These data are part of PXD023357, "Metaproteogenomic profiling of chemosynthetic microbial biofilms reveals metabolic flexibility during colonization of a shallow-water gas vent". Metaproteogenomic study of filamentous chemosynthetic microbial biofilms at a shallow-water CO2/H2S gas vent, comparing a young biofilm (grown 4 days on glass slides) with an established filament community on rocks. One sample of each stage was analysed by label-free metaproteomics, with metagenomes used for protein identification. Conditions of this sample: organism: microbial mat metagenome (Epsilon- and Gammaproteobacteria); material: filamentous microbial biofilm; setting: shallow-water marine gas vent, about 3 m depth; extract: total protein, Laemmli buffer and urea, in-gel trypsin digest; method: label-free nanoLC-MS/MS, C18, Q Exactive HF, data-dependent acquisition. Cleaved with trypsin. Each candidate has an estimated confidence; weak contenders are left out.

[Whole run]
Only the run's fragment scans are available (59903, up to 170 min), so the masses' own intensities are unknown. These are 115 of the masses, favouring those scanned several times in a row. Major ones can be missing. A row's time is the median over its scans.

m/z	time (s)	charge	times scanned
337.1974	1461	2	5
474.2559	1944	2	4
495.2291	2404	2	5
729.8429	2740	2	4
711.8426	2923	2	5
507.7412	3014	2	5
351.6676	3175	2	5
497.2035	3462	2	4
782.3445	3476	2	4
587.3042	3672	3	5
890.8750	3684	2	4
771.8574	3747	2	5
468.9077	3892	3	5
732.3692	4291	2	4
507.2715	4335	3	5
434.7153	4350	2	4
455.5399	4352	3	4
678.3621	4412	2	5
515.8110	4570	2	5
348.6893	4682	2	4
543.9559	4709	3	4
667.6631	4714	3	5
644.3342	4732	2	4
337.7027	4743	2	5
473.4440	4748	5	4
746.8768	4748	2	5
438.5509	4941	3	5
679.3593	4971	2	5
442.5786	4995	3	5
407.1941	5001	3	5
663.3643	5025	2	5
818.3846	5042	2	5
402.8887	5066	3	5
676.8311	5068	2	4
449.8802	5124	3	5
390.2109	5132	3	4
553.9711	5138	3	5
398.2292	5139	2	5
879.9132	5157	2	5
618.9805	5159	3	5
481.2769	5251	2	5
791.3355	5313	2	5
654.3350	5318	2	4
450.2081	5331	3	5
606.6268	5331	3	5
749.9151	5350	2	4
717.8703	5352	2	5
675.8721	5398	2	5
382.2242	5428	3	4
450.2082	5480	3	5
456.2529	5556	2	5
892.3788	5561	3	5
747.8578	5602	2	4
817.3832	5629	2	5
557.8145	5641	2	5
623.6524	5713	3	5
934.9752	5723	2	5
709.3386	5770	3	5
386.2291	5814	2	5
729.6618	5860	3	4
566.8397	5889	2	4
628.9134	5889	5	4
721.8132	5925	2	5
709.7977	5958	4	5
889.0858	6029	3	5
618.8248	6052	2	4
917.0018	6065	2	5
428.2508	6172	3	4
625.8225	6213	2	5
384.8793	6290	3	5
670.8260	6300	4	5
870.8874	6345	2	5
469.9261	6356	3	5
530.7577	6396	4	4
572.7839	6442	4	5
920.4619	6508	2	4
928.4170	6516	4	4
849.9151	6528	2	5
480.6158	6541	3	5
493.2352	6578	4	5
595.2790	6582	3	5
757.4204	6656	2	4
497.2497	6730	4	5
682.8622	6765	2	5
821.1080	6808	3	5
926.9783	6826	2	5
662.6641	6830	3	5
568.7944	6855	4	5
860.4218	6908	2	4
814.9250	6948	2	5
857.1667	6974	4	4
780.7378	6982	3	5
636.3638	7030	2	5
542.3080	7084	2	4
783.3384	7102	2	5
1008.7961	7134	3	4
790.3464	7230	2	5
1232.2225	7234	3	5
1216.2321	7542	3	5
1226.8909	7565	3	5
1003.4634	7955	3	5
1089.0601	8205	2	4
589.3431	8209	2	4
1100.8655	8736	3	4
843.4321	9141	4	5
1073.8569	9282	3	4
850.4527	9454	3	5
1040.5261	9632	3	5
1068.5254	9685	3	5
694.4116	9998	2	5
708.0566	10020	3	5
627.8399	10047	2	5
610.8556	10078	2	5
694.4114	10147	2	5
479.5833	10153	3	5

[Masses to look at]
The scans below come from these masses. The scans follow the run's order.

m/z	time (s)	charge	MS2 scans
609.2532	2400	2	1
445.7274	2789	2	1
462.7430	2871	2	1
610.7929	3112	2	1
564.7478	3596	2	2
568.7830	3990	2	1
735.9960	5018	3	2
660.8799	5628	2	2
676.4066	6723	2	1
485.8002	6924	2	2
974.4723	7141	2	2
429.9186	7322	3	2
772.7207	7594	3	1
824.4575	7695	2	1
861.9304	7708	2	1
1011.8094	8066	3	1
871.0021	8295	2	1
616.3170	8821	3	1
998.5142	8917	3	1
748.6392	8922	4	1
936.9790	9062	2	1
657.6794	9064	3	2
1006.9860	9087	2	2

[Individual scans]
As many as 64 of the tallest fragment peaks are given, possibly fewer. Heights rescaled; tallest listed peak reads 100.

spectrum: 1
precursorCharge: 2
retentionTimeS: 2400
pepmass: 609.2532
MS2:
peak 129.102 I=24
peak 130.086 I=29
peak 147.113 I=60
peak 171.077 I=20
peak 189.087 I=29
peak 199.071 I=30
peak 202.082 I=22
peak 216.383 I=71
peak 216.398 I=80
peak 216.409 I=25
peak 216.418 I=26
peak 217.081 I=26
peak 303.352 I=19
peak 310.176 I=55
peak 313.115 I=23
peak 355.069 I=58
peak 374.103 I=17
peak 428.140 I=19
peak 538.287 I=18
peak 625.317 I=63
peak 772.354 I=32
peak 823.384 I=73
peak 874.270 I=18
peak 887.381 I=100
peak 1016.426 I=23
Marked peaks: y(1) +K at 147.113, y(2) +Y at 310.176, y(4) +S[Formyl]L at 538.287, y(5) +S at 625.317, y(6) +M[Oxidation] at 772.354, y(7) +D at 887.381, y(8) +E at 1016.426, b(3) +GGS at 202.082, y(1)-H2O at 129.102, y(1)-NH3 at 130.086, y(7)-CH4SO at 823.384, b(4)-H2O at 313.115, b(5)-H2O at 428.140, internal SE-CO at 189.087, internal SE-H2O at 199.071, internal SE at 217.081
Proposed peptides: {"GGSEDM[Oxidation]SS[Formyl]LYK": "more likely than not, 80%", "GGSEDM[Oxidation]S[Formyl]SLYK": "less likely, 5%"}
The site of the modification is ambiguous.

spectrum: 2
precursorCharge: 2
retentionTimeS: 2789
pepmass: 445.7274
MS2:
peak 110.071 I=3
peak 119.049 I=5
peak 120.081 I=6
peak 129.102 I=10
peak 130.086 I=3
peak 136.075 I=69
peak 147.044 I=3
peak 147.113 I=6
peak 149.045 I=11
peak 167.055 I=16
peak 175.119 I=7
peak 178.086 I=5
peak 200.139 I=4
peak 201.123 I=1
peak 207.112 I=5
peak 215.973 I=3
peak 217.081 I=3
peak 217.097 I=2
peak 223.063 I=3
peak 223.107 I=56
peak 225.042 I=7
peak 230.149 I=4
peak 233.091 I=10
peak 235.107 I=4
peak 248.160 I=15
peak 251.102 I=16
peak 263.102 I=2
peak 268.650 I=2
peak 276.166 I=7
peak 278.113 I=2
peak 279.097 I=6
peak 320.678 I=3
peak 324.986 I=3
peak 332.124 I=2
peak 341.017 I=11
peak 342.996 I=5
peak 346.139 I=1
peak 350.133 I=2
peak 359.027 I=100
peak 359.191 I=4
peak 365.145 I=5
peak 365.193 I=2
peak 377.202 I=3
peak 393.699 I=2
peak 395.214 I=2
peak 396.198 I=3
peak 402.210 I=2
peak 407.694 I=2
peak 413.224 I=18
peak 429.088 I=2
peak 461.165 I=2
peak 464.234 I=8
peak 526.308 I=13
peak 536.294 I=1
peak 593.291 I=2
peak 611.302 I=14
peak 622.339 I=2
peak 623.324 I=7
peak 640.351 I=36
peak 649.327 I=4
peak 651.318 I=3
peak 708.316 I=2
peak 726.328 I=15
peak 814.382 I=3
Marked peaks: y(1) +R at 175.119, y(2) +T at 276.166, y(3) +H at 413.224, y(4) +I at 526.308, y(5) +N at 640.351, y(5)++ at 320.678, y(6)++ +Y at 402.210, b(2) +SY at 251.102, b(3) +N at 365.145, y(3)-H2O at 395.214, y(3)-NH3 at 396.198, y(5)-H2O at 622.339, y(5)-NH3 at 623.324, y(6)-NH3++ at 393.699, b(2)-H2O at 233.091, a(2) at 223.107, internal YN at 278.113, internal NIH at 365.193, imm. H at 110.071, imm. Y at 136.075
Proposed peptides: {"SYNIHTR": "almost certain, 99%"}

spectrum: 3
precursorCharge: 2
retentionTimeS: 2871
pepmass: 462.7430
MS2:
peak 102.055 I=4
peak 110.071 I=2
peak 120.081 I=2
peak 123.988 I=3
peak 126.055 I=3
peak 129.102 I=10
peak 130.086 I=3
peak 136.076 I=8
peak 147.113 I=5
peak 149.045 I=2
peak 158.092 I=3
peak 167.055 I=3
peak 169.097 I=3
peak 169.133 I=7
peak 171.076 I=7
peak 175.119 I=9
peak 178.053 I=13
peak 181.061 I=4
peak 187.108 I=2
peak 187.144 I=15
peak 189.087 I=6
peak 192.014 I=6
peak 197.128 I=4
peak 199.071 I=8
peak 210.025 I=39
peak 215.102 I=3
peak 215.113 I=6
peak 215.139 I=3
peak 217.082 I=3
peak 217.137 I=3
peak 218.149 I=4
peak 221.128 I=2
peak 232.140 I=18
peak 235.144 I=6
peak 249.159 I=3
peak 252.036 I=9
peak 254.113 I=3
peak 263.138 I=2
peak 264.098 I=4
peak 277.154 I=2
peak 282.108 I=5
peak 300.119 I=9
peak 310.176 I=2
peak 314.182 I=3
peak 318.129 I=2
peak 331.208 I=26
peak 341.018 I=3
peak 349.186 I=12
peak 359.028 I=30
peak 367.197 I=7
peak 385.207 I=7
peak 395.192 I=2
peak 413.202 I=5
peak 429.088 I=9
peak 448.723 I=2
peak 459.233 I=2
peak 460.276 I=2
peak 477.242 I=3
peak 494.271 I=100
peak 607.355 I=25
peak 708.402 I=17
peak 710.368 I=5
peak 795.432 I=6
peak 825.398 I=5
Marked peaks: y(1) +R at 175.119, y(2) +G at 232.140, y(3) +V at 331.208, y(4) +Y at 494.271, y(5) +I at 607.355, y(6) +T at 708.402, y(7) +S at 795.432, b(2) +ES at 217.082, b(3) +T at 318.129, y(1)-NH3 at 158.092, y(2)-NH3 at 215.113, y(3)-NH3 at 314.182, y(4)-NH3 at 477.242, b(2)-H2O at 199.071, b(3)-H2O at 300.119, b(4)-H2O at 413.202, a(1) at 102.055, a(2) at 189.087, internal TI-CO at 187.144, internal TI-H2O at 197.128, internal TI at 215.139, internal YV-CO at 235.144, internal IY-CO at 249.159, internal YV at 263.138, internal IY at 277.154, imm. Y at 136.076
Proposed peptides: {"ESTIYVGR": "almost certain, 99%"}

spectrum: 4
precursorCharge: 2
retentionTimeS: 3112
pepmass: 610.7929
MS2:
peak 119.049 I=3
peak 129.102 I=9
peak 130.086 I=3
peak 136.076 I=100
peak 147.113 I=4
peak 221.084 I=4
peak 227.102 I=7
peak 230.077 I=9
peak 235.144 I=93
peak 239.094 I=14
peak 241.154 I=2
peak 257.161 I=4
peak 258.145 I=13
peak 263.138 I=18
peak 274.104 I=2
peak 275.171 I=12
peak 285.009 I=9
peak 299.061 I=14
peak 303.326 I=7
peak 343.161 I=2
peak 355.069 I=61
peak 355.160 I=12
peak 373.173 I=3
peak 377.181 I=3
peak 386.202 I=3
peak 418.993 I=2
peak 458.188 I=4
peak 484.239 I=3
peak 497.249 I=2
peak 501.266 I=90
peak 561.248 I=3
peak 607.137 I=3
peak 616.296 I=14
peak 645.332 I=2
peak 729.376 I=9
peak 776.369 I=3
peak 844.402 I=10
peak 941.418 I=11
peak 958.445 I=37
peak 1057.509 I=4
Marked peaks: y(1) +K at 147.113, y(2) +Q at 275.171, y(4) +PE at 501.266, y(5) +D at 616.296, y(6) +L at 729.376, y(7) +D at 844.402, y(8) +N at 958.445, y(9) +V at 1057.509, b(2) +YV at 263.138, b(3) +N at 377.181, y(1)-H2O at 129.102, y(1)-NH3 at 130.086, y(2)-H2O at 257.161, y(2)-NH3 at 258.145, y(3)-H2O at 386.202, y(4)-NH3 at 484.239, y(8)-NH3 at 941.418, a(2) at 235.144, internal PE at 227.102, internal ND at 230.077, internal NDL at 343.161, internal PEQ at 355.160, internal NDLD at 458.188, imm. Y at 136.076
Proposed peptides: {"YVNDLDPEQK": "almost certain, 99%"}

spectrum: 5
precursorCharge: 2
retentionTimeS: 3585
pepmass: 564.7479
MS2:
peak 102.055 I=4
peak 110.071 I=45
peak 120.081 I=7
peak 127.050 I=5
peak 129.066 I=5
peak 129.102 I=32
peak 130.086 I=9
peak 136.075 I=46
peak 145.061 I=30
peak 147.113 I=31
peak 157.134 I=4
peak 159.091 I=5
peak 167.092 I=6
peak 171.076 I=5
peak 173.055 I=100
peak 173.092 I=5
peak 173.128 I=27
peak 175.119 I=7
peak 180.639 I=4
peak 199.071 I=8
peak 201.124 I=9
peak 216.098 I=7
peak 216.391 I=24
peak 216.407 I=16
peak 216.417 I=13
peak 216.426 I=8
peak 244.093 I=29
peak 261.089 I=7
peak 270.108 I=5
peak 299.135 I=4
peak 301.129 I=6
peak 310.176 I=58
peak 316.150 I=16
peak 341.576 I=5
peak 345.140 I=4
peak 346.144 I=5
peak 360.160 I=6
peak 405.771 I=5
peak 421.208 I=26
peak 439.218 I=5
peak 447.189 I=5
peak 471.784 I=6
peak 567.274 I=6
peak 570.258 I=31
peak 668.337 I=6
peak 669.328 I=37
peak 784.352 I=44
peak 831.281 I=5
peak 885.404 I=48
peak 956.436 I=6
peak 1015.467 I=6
Marked peaks: y(1) +K at 147.113, y(2) +Y at 310.176, y(3) +E at 439.218, y(4) +M at 570.258, y(5) +V at 669.328, y(6) +D at 784.352, y(7) +T at 885.404, y(8) +A at 956.436, b(2) +DG at 173.055, b(3) +A at 244.093, b(4) +T at 345.140, y(1)-H2O at 129.102, y(1)-NH3 at 130.086, y(3)-H2O at 421.208, a(2) at 145.061, a(3) at 216.098, internal GA at 129.066, internal AT at 173.092, internal ME at 261.089, internal TDV at 316.150, internal DVM at 346.144, internal VME at 360.160, internal TDVM at 447.189, imm. E at 102.055, imm. Y at 136.075
Proposed peptides: {"DGATDVMEYK": "almost certain, 99%"}

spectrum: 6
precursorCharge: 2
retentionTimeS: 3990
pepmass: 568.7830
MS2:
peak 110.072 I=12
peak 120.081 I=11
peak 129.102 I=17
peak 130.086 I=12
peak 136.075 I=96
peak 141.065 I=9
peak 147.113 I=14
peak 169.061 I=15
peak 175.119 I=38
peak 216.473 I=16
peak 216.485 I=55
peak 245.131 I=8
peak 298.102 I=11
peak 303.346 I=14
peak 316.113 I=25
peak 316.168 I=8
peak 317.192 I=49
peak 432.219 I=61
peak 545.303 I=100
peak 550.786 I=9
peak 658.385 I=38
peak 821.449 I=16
Marked peaks: y(1) +R at 175.119, y(3) +AA at 317.192, y(4) +N[Deamidated] at 432.219, y(5) +L at 545.303, y(6) +I at 658.385, y(7) +Y at 821.449, b(3) +EGE at 316.113, b(2)-H2O at 169.061, b(3)-H2O at 298.102, imm. Y at 136.075
Proposed peptides: {"EGEYILN[Deamidated]AAR": "almost certain, 99%"}

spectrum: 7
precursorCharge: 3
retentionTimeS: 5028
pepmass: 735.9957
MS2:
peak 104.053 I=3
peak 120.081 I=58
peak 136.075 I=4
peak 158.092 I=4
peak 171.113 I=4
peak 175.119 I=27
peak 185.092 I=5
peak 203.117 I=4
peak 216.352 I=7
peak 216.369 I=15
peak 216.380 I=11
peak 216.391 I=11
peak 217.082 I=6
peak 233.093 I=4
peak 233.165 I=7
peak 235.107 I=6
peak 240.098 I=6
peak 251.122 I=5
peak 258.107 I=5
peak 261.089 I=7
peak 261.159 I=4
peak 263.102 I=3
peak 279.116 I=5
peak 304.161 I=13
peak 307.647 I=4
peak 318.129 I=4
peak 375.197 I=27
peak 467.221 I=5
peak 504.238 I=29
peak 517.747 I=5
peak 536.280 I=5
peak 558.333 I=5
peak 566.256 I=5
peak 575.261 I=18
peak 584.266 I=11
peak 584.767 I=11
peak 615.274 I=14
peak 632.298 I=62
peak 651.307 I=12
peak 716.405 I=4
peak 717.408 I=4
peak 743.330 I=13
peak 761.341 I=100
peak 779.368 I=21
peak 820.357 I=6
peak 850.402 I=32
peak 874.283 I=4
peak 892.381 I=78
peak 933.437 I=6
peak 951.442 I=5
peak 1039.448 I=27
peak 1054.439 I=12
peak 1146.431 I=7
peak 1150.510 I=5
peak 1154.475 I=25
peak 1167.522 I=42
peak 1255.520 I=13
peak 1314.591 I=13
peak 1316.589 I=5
Marked peaks: y(1) +R at 175.119, y(2) +E at 304.161, y(3) +A at 375.197, y(4) +E at 504.238, y(5) +Q at 632.298, y(6) +E at 761.341, y(7) +M at 892.381, y(8) +F at 1039.448, y(9) +D at 1154.475, y(10) +T at 1255.520, b(2) +IG at 171.113, b(5) +EVH at 536.280, b(6) +D at 651.307, b(8) +GA at 779.368, b(9) +A at 850.402, b(10) +T at 951.442, b(12) +TD at 1167.522, b(12)++ at 584.266, b(13) +F at 1314.591, y(1)-NH3 at 158.092, y(5)-NH3 at 615.274, y(5)-H2O++ at 307.647, y(6)-H2O at 743.330, b(10)-H2O at 933.437, b(10)-H2O++ at 467.221, b(11)-H2O++ at 517.747, b(12)-H2O++ at 575.261, internal TD at 217.082, internal ME-CO at 233.093, internal DF-CO at 235.107, internal EQ-H2O at 240.098, internal FM-CO at 251.122, internal EQ at 258.107, internal ME at 261.089, internal DF at 263.102, internal FM at 279.116, internal TTD at 318.129, imm. M at 104.053, imm. F at 120.081, b(12)++ isotope at 584.767
Proposed peptides: {"IGEVHDGAATTDFMEQEAER": "almost certain, 99%"}

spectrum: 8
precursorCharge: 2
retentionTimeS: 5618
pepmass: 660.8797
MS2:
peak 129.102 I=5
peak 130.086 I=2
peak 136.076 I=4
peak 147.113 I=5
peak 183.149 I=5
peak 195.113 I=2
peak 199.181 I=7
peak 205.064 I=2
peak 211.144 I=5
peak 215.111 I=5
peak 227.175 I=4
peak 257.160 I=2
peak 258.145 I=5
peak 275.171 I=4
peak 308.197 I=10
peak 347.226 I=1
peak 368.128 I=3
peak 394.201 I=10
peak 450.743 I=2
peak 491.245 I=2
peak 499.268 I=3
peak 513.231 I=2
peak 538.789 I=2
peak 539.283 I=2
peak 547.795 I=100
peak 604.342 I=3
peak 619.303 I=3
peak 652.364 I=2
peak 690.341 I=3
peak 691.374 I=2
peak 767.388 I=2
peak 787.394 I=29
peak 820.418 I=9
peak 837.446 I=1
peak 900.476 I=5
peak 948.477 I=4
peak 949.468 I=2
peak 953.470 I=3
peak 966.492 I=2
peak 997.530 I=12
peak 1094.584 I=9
Marked peaks: y(1) +K at 147.113, y(2) +Q at 275.171, y(4) +SE at 491.245, y(6) +GA at 619.303, y(7) +A at 690.341, y(8) +P at 787.394, y(8)++ at 394.201, y(9) +L at 900.476, y(9)++ at 450.743, y(10) +P at 997.530, y(10)++ at 499.268, y(11) +P at 1094.584, y(11)++ at 547.795, y(12)++ +L at 604.342, b(2) +LL at 227.175, y(1)-H2O at 129.102, y(1)-NH3 at 130.086, y(2)-H2O at 257.160, y(2)-NH3 at 258.145, y(11)-H2O++ at 538.789, y(11)-NH3++ at 539.283, a(2) at 199.181, p-NH3++ at 652.364, internal LP-CO at 183.149, internal PP at 195.113, internal LP at 211.144, internal LPP at 308.197, internal PAGASE at 513.231
Proposed peptides: {"LLPPLPAGASEQK": "almost certain, 99%"}

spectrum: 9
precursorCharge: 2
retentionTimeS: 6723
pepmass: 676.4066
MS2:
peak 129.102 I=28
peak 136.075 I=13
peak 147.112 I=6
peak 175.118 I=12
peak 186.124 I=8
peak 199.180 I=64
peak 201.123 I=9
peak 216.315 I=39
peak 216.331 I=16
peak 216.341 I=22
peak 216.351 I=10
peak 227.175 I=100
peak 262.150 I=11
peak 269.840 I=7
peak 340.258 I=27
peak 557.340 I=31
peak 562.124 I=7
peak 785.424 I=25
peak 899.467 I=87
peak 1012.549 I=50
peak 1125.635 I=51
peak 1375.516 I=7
Marked peaks: y(1) +R at 175.118, y(2) +S at 262.150, y(5) +PVV at 557.340, y(7) +NN at 785.424, y(8) +N at 899.467, y(9) +I at 1012.549, y(10) +L at 1125.635, b(2) +IL at 227.175, b(3) +L at 340.258, a(2) at 199.180
Proposed peptides: {"ILLINNNPVVSR": "almost certain, 99%"}

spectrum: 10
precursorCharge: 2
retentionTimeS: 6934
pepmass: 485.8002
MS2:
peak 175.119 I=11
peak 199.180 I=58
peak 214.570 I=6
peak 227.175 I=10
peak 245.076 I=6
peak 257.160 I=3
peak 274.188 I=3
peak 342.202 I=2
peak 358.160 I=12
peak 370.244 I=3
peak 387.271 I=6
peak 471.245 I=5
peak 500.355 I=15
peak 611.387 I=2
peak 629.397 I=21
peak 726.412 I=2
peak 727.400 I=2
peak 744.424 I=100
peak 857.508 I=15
Marked peaks: y(1) +R at 175.119, y(2) +V at 274.188, y(3) +L at 387.271, y(4) +L at 500.355, y(5) +E at 629.397, y(6) +D at 744.424, y(7) +I at 857.508, b(2) +LI at 227.175, b(3) +D at 342.202, b(4) +E at 471.245, y(2)-NH3 at 257.160, y(3)-NH3 at 370.244, y(5)-H2O at 611.387, y(6)-H2O at 726.412, y(6)-NH3 at 727.400, a(2) at 199.180, internal DE at 245.076, internal IDE at 358.160
Proposed peptides: {"LIDELLVR": "almost certain, 99%"}

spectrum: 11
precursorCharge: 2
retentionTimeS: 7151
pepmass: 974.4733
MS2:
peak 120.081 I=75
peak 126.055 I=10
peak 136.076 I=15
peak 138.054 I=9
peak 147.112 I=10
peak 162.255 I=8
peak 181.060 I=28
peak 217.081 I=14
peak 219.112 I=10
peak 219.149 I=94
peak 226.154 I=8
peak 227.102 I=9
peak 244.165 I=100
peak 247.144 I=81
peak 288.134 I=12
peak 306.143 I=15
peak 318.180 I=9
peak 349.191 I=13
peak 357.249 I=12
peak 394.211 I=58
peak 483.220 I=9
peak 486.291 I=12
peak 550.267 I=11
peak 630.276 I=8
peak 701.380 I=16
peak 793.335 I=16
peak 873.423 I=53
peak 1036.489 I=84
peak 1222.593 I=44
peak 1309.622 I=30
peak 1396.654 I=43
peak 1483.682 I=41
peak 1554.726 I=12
Marked peaks: y(1) +K at 147.112, y(2) +P at 244.165, y(3) +L at 357.249, y(4) +E at 486.291, y(6) +SQ at 701.380, y(8) +GD at 873.423, y(9) +Y at 1036.489, y(11) +SV at 1222.593, y(12) +S at 1309.622, y(13) +S at 1396.654, y(14) +S at 1483.682, y(15) +A at 1554.726, b(2) +FV at 247.144, b(3) +F at 394.211, y(2)-H2O at 226.154, a(2) at 219.149, internal FA at 219.112, internal FAS-H2O at 288.134, internal FAS at 306.143, internal VFA at 318.180, imm. F at 120.081, imm. Y at 136.076
Proposed peptides: {"FVFASSSSVYGDSQELPK": "almost certain, 99%"}

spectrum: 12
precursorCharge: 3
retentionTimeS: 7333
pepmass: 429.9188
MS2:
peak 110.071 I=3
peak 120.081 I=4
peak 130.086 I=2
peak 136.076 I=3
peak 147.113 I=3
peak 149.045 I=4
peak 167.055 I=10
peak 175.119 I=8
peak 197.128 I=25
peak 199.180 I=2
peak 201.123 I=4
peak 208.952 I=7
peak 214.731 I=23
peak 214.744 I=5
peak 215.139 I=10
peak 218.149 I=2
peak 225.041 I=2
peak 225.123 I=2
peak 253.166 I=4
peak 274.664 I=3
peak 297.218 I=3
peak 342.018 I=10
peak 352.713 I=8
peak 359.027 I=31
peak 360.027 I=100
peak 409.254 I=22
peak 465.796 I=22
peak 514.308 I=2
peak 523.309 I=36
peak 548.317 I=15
Marked peaks: y(1) +R at 175.119, y(4) +PIY at 548.317, y(4)++ at 274.664, y(5)++ +R at 352.713, y(6)++ +L at 409.254, y(7)++ +L at 465.796, y(8)++ +D at 523.309, y(8)-H2O++ at 514.308, b(2)-H2O at 225.123, a(2) at 215.139, imm. Y at 136.076
Proposed peptides: {"ELDLLRPIYR": "almost certain, 99%"}

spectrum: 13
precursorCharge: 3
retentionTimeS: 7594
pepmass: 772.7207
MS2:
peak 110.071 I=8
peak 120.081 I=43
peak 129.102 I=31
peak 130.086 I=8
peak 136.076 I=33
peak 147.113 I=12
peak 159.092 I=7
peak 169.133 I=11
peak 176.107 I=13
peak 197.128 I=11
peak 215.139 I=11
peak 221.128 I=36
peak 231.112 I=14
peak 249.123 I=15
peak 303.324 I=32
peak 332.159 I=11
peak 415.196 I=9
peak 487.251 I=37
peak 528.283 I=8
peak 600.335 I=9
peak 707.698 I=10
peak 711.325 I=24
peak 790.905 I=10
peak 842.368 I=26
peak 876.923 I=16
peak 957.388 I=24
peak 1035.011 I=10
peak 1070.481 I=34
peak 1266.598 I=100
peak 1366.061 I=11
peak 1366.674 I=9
Marked peaks: y(1) +K at 147.113, y(6) at 711.325, y(7) +M at 842.368, y(8) +D at 957.388, y(9) +L at 1070.481, y(11) +PV at 1266.598, y(14)++ +SKV at 790.905, y(16)++ +GD at 876.923, b(2) +FT at 249.123, y(1)-H2O at 129.102, y(1)-NH3 at 130.086, b(2)-H2O at 231.112, b(3)-H2O at 332.159, a(2) at 221.128, internal VP-CO at 169.133, internal VP at 197.128, internal TI at 215.139, imm. F at 120.081, imm. Y at 136.076
Proposed peptides: {"FTTIVGDSKVPVLDMASNYEK at M+2": "highly likely, 90%"}

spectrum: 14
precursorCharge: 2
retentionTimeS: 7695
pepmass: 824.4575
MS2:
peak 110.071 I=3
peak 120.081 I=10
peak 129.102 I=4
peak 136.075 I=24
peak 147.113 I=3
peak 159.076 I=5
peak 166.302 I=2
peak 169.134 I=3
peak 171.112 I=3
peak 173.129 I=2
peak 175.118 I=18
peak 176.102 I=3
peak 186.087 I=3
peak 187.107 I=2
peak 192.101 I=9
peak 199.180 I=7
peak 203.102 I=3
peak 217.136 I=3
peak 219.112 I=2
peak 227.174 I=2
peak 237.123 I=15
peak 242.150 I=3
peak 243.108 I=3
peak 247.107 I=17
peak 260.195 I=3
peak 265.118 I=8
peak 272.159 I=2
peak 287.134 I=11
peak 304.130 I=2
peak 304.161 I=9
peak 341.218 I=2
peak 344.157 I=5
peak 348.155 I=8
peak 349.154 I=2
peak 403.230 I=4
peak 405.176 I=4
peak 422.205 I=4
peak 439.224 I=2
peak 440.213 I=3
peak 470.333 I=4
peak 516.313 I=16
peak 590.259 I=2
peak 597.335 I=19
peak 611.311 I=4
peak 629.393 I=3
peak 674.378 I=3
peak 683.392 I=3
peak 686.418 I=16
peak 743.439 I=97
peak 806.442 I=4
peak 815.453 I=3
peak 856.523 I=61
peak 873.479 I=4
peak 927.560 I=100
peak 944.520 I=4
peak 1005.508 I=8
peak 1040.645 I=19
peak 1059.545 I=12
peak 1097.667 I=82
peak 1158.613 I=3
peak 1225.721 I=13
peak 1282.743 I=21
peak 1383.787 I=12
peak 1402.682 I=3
Marked peaks: y(1) +R at 175.118, y(2) +E at 304.161, y(3) +V at 403.230, y(4) +I at 516.313, y(5) +I at 629.393, y(6) +G at 686.418, y(7) +G at 743.439, y(8) +I at 856.523, y(9) +A at 927.560, y(10) +L at 1040.645, y(11) +G at 1097.667, y(12) +Q at 1225.721, y(13) +G at 1282.743, y(14) +T at 1383.787, b(2) +YT at 265.118, y(2)-NH3 at 287.134, y(14)-H2O++ at 683.392, b(2)-H2O at 247.107, b(3)-H2O at 348.155, b(4)-H2O at 405.176, b(6)-H2O at 590.259, a(2) at 237.123, p-H2O++ at 815.453, internal TG at 159.076, internal GL at 171.112, internal GQ at 186.087, internal II-CO at 199.180, internal TT at 203.102, internal II at 227.174, internal GLA at 242.150, internal GQG at 243.108, internal IGGI at 341.218, internal TGQG at 344.157, imm. Y at 136.075
Proposed peptides: {"YTTGQGLAIGGIIVER": "almost certain, 99%"}

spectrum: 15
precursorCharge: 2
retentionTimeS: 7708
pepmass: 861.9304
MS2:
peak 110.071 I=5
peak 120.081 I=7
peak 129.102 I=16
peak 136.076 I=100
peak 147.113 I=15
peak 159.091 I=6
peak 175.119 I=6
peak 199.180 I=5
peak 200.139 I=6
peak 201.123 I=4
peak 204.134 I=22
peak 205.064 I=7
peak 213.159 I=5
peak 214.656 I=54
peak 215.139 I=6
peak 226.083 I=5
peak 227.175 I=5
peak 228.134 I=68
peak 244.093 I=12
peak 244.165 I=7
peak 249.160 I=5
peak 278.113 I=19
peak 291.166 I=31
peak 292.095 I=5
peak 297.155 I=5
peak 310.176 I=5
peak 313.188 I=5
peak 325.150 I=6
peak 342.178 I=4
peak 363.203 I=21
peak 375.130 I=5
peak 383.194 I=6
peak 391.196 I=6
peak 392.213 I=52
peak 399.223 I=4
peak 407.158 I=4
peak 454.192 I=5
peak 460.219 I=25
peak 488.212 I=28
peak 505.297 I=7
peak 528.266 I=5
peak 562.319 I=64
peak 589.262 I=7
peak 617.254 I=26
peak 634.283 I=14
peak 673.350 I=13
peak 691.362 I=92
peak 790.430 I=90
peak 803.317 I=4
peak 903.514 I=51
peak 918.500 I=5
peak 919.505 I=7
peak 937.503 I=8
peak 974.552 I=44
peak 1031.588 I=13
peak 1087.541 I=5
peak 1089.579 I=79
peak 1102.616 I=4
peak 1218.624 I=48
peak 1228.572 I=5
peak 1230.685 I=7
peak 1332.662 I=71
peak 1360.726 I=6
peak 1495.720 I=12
Marked peaks: y(1) +K at 147.113, y(2) +G at 204.134, y(3) +S at 291.166, y(8) at 790.430, y(9) +L at 903.514, y(10) +A at 974.552, y(11) +D at 1089.579, y(12) +E at 1218.624, y(13) +N at 1332.662, y(14) +Y at 1495.720, b(3) +GGL at 228.134, b(4) +Y at 391.196, b(6) +NE at 634.283, y(1)-H2O at 129.102, b(5)-NH3 at 488.212, b(6)-NH3 at 617.254, b(8)-NH3 at 803.317, a(3) at 200.139, a(4) at 363.203, internal LL-CO at 199.180, internal LS at 201.123, internal NE-H2O at 226.083, internal LL at 227.175, internal NE at 244.093, internal YN at 278.113, internal YNE at 407.158, imm. Y at 136.076
Proposed peptides: {"GGLYNEDALLEGLSSGK": "almost certain, 99%"}

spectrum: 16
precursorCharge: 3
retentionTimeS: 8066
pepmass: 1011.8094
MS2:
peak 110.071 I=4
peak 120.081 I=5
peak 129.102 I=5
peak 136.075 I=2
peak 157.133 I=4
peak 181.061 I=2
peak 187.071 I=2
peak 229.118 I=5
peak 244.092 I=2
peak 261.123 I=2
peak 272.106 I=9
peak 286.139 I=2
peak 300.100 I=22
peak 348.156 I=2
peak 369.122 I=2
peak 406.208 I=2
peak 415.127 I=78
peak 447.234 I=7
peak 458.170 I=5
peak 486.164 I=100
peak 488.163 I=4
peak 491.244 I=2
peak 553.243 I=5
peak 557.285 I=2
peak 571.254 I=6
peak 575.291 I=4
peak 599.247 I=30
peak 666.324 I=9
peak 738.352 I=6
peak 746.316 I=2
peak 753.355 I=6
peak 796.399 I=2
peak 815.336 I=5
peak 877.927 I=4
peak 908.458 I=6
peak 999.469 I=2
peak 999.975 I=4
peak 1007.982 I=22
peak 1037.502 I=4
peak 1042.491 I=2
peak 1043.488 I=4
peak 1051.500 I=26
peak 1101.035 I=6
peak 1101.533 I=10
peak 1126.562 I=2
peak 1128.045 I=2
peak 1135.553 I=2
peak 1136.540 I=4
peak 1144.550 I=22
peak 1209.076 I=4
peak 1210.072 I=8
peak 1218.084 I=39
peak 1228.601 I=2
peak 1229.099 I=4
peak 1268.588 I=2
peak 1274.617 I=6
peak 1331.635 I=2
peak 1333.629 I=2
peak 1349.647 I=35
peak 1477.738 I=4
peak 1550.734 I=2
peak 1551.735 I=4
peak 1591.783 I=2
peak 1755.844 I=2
Marked peaks: y(3) +HYK at 447.234, y(4) +Q at 575.291, y(5) +Y at 738.352, y(7) +GL at 908.458, y(8) +E at 1037.502, y(11) +PSQ at 1349.647, y(12) +K at 1477.738, y(13) +N at 1591.783, y(13)++ at 796.399, y(14)++ +Y at 877.927, y(16)++ +PY at 1007.982, y(17)++ +S at 1051.500, y(18)++ +V at 1101.035, y(19)++ +S at 1144.550, y(20)++ +F at 1218.084, y(21)++ +I at 1274.617, b(3) +C[Pyro-carbamidomethyl]GV at 300.100, b(4) +D at 415.127, b(5) +A at 486.164, b(6) +I at 599.247, b(7) +F at 746.316, y(1)-H2O at 129.102, y(4)-H2O at 557.285, y(11)-H2O at 1331.635, y(11)-H2O++ at 666.324, y(16)-NH3++ at 999.469, y(17)-H2O++ at 1042.491, y(19)-H2O++ at 1135.553, y(20)-H2O++ at 1209.076, b(8)-H2O at 815.336, a(3) at 272.106, a(5) at 458.170, a(6) at 571.254, internal DA at 187.071, internal PY at 261.123, internal VDA at 286.139, internal SPY at 348.156, internal YNK at 406.208, imm. H at 110.071, imm. F at 120.081, imm. Y at 136.075, y(16)-NH3++ isotope at 999.975, y(18)++ isotope at 1101.533
Proposed peptides: {"C[Pyro-carbamidomethyl]GVDAIFSVSPYYNKPSQEGLYQHYK": "less likely, 35%", "C[Pyro-carbamidomethyl]GVDAIFSVSPYYNKPSQEGIYQHYK": "less likely, 35%"}
The I/L forms fit the peaks equally well.

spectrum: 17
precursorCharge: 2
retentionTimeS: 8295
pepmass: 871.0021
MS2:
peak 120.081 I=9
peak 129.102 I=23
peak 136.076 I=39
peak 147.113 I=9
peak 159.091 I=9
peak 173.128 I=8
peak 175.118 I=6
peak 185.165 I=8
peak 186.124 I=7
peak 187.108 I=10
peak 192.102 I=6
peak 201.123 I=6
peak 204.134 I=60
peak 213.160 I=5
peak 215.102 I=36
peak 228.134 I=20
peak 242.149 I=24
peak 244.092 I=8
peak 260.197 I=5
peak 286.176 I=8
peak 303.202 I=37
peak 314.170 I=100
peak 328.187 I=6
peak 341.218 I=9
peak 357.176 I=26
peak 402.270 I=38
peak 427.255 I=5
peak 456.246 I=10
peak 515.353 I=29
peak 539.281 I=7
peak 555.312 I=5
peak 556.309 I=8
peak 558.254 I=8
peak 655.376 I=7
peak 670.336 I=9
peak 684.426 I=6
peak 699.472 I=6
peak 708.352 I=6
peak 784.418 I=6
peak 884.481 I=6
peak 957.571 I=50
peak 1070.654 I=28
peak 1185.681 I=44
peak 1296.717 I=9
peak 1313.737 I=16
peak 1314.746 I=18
Marked peaks: y(1) +K at 147.113, y(2) +G at 204.134, y(3) +V at 303.202, y(11) at 1070.654, y(12) +D at 1185.681, y(13) +Q at 1313.737, b(2) +VD at 215.102, b(3) +V at 314.170, b(4) +L at 427.255, b(5) +Q at 555.312, b(6) +D at 670.336, y(1)-H2O at 129.102, y(2)-H2O at 186.124, y(13)-NH3 at 1296.717, a(2) at 187.108, a(3) at 286.176, internal VL-CO at 185.165, internal VL at 213.160, internal LQ at 242.149, internal QD at 244.092, internal DVL at 328.187, internal VLQ at 341.218, internal LQD at 357.176, internal DVLQ at 456.246, y(13) isotope at 1314.746
Proposed peptides: {"VDVLQDVSGNAIILVGK at M+1": "almost certain, 99%"}

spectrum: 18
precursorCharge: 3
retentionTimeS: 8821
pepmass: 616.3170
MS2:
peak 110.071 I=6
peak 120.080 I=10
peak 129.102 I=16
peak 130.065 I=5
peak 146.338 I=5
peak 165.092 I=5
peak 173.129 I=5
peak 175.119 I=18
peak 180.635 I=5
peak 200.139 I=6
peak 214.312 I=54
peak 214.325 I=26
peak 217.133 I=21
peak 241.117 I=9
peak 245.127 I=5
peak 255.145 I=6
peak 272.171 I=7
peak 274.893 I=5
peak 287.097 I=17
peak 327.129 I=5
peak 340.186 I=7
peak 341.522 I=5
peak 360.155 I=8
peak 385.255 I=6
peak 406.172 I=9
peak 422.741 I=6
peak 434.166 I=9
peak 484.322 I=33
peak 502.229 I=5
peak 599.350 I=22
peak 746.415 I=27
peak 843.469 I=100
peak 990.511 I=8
Marked peaks: y(1) +R at 175.119, y(2) +P at 272.171, y(3) +I at 385.255, y(4) +V at 484.322, y(5) +D at 599.350, y(6) +F at 746.415, y(7) +P at 843.469, b(3) +DGN at 287.097, b(4) +F at 434.166, y(2)-NH3 at 255.145, a(4) at 406.172, internal PF-CO at 217.133, internal PF at 245.127, internal PFD at 360.155, imm. F at 120.080
Proposed peptides: {"DGNFIEQSLPFDVIPR": "almost certain, 99%"}

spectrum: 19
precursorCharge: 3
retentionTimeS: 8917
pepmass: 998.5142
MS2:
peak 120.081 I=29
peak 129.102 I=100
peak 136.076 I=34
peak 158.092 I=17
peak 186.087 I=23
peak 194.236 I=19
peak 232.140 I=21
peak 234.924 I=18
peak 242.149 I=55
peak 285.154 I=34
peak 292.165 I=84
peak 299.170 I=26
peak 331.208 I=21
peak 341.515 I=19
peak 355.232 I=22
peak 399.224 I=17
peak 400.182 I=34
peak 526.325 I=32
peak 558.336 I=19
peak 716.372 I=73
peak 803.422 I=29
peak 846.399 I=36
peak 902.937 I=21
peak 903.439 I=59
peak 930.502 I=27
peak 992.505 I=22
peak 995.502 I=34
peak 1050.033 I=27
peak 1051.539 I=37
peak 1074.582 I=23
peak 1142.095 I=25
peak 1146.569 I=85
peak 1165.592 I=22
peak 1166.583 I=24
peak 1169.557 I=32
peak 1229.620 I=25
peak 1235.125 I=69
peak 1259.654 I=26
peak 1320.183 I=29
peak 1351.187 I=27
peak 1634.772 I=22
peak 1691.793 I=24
Marked peaks: y(2) +GR at 232.140, y(3) +V at 331.208, y(5) +QV at 558.336, y(8) +EDK at 930.502, y(10) +SE at 1146.569, y(11) +L at 1259.654, y(14) +MDE at 1634.772, y(15) +G at 1691.793, y(15)++ at 846.399, y(16)++ +L at 902.937, y(19)++ +IAI at 1051.539, y(21)++ +DI at 1165.592, y(22)++ +Q at 1229.620, b(2) +YK at 292.165, b(9) at 1074.582, y(1)-NH3 at 158.092, internal AILG at 355.232, imm. Y at 136.076, y(16)++ isotope at 903.439
Proposed peptides: {"YKELQDIIAILGMDELSEEDKQVVGR at M+2": "highly likely, 95%"}

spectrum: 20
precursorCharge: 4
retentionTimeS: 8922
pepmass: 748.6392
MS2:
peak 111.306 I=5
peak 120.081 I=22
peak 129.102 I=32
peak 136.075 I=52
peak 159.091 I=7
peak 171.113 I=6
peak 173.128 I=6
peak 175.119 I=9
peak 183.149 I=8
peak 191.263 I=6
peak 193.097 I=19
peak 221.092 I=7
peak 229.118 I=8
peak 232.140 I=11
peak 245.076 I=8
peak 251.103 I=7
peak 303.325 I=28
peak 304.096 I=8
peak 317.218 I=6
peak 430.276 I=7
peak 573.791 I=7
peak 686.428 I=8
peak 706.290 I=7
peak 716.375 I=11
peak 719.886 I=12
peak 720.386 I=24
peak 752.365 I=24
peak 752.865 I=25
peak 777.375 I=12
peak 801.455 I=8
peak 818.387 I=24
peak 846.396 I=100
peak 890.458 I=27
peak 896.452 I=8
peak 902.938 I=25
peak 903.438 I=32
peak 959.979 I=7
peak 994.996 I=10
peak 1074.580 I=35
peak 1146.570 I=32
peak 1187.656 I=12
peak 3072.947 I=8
Marked peaks: y(1) +R at 175.119, y(2) +G at 232.140, y(4) +VV at 430.276, y(6) +KQ at 686.428, y(7) +D at 801.455, y(10) +SEE at 1146.570, y(10)++ at 573.791, y(13)++ +DEL at 752.365, y(15)++ +GM at 846.396, y(16)++ +L at 902.938, y(18)++ +AI at 994.996, b(6) at 777.375, b(7) +I at 890.458, b(9) +IA at 1074.580, b(10) +I at 1187.656, internal LG at 171.113, internal DI at 229.118, internal DE at 245.076, internal GMD at 304.096, imm. Y at 136.075, y(13)++ isotope at 752.865, y(16)++ isotope at 903.438
Proposed peptides: {"YKELQDIIAILGMDELSEEDKQVVGR": "almost certain, 98%"}

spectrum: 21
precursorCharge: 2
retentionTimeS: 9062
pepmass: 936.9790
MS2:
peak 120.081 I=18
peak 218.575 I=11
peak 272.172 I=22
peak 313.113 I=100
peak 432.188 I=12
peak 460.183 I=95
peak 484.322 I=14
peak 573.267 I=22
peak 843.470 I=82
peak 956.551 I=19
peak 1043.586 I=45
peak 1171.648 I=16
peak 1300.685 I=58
Relative to scan 18, the neutral mass is about 26.01 Da heavier. Shared peaks include scan 18's y(2), y(4) and y(7). Shifted by that mass: scan 18's b(3) to 313.113, b(4) to 460.183.
Marked peaks: y(2) +PR at 272.172, y(4) +VI at 484.322, y(7) +PFD at 843.470, y(8) +L at 956.551, y(9) +S at 1043.586, y(10) +Q at 1171.648, y(11) +E at 1300.685, b(3) +[Delta:H(2)C(2)]-DGN at 313.113, b(4) +F at 460.183, b(5) +I at 573.267, a(4) at 432.188, imm. F at 120.081
Proposed peptides: {"[Delta:H(2)C(2)]-DGNFIEQSLPFDVIPR": "highly likely, 90%"}

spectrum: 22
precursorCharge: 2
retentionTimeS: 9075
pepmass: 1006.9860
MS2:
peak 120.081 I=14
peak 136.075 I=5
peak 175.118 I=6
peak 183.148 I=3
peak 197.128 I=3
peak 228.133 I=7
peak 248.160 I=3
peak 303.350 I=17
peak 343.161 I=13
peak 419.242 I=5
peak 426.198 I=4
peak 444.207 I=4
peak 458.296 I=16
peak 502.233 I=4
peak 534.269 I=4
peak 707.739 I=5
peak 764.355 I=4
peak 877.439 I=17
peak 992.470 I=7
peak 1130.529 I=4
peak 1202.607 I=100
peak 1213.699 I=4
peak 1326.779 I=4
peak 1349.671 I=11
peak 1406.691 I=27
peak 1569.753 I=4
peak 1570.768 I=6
Marked peaks: y(1) +R at 175.118, y(3) +ML at 419.242, y(4) +D at 534.269, y(6) +TE at 764.355, y(7) +L at 877.439, y(8) +D at 992.470, y(10) +PL at 1202.607, y(11) +F at 1349.671, y(12) +G at 1406.691, y(13) +Y at 1569.753, b(2) +LN at 228.133, b(3) +D at 343.161, b(4) +T at 444.207, b(4)-H2O at 426.198, imm. F at 120.081, imm. Y at 136.075, y(13) isotope at 1570.768
Proposed peptides: {"LNDTYGFPLDLTEDMLR": "almost certain, 99%"}

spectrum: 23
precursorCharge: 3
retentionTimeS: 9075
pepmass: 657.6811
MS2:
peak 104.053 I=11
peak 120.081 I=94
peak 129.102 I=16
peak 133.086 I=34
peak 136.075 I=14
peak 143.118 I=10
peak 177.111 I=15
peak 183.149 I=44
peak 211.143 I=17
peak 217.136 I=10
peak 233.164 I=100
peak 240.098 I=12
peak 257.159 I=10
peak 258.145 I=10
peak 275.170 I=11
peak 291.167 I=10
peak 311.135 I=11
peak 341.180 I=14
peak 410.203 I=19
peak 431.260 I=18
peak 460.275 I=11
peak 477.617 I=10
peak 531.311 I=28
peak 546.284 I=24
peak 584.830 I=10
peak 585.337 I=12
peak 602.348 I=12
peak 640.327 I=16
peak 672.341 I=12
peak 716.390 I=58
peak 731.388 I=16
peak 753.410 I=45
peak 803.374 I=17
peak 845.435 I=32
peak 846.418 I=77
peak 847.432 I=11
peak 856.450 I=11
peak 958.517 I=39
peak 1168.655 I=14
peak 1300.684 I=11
Marked peaks: y(2) +QK at 275.170, y(4) +GV at 431.260, y(5) +D at 546.284, y(7) +GL at 716.390, y(8) +E at 845.435, y(9) +L at 958.517, y(11) +PI at 1168.655, y(11)++ at 584.830, b(6) at 672.341, b(7) +M at 803.374, y(1)-H2O at 129.102, y(2)-H2O at 257.159, y(2)-NH3 at 258.145, b(2)-H2O at 240.098, b(3)-H2O at 311.135, b(4)-H2O at 410.203, imm. M at 104.053
Proposed peptides: {"EQAVLMMPILEGLDGVQK": "highly likely, 90%"}

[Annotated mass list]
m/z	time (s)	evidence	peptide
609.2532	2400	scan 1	GGSEDM[Oxidation]SS[Formyl]LYK (site uncertain)
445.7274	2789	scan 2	SYNIHTR
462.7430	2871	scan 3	ESTIYVGR
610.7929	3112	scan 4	YVNDLDPEQK
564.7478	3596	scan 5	DGATDVMEYK
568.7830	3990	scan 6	EGEYILN[Deamidated]AAR
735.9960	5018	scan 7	IGEVHDGAATTDFMEQEAER
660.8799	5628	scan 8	LLPPLPAGASEQK
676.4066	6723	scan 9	ILLINNNPVVSR
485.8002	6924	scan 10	LIDELLVR
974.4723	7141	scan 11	FVFASSSSVYGDSQELPK
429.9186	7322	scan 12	ELDLLRPIYR
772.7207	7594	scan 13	FTTIVGDSKVPVLDMASNYEK at M+2
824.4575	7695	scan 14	YTTGQGLAIGGIIVER
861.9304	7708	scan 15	GGLYNEDALLEGLSSGK
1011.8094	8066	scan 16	C[Pyro-carbamidomethyl]GVDAIFSVSPYYNKPSQEGLYQHYK (only a guess)
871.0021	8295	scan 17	VDVLQDVSGNAIILVGK at M+1
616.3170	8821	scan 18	DGNFIEQSLPFDVIPR
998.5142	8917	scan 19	YKELQDIIAILGMDELSEEDKQVVGR at M+2
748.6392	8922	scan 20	YKELQDIIAILGMDELSEEDKQVVGR
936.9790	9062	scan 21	[Delta:H(2)C(2)]-DGNFIEQSLPFDVIPR
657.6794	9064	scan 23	EQAVLMMPILEGLDGVQK
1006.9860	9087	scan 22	LNDTYGFPLDLTEDMLR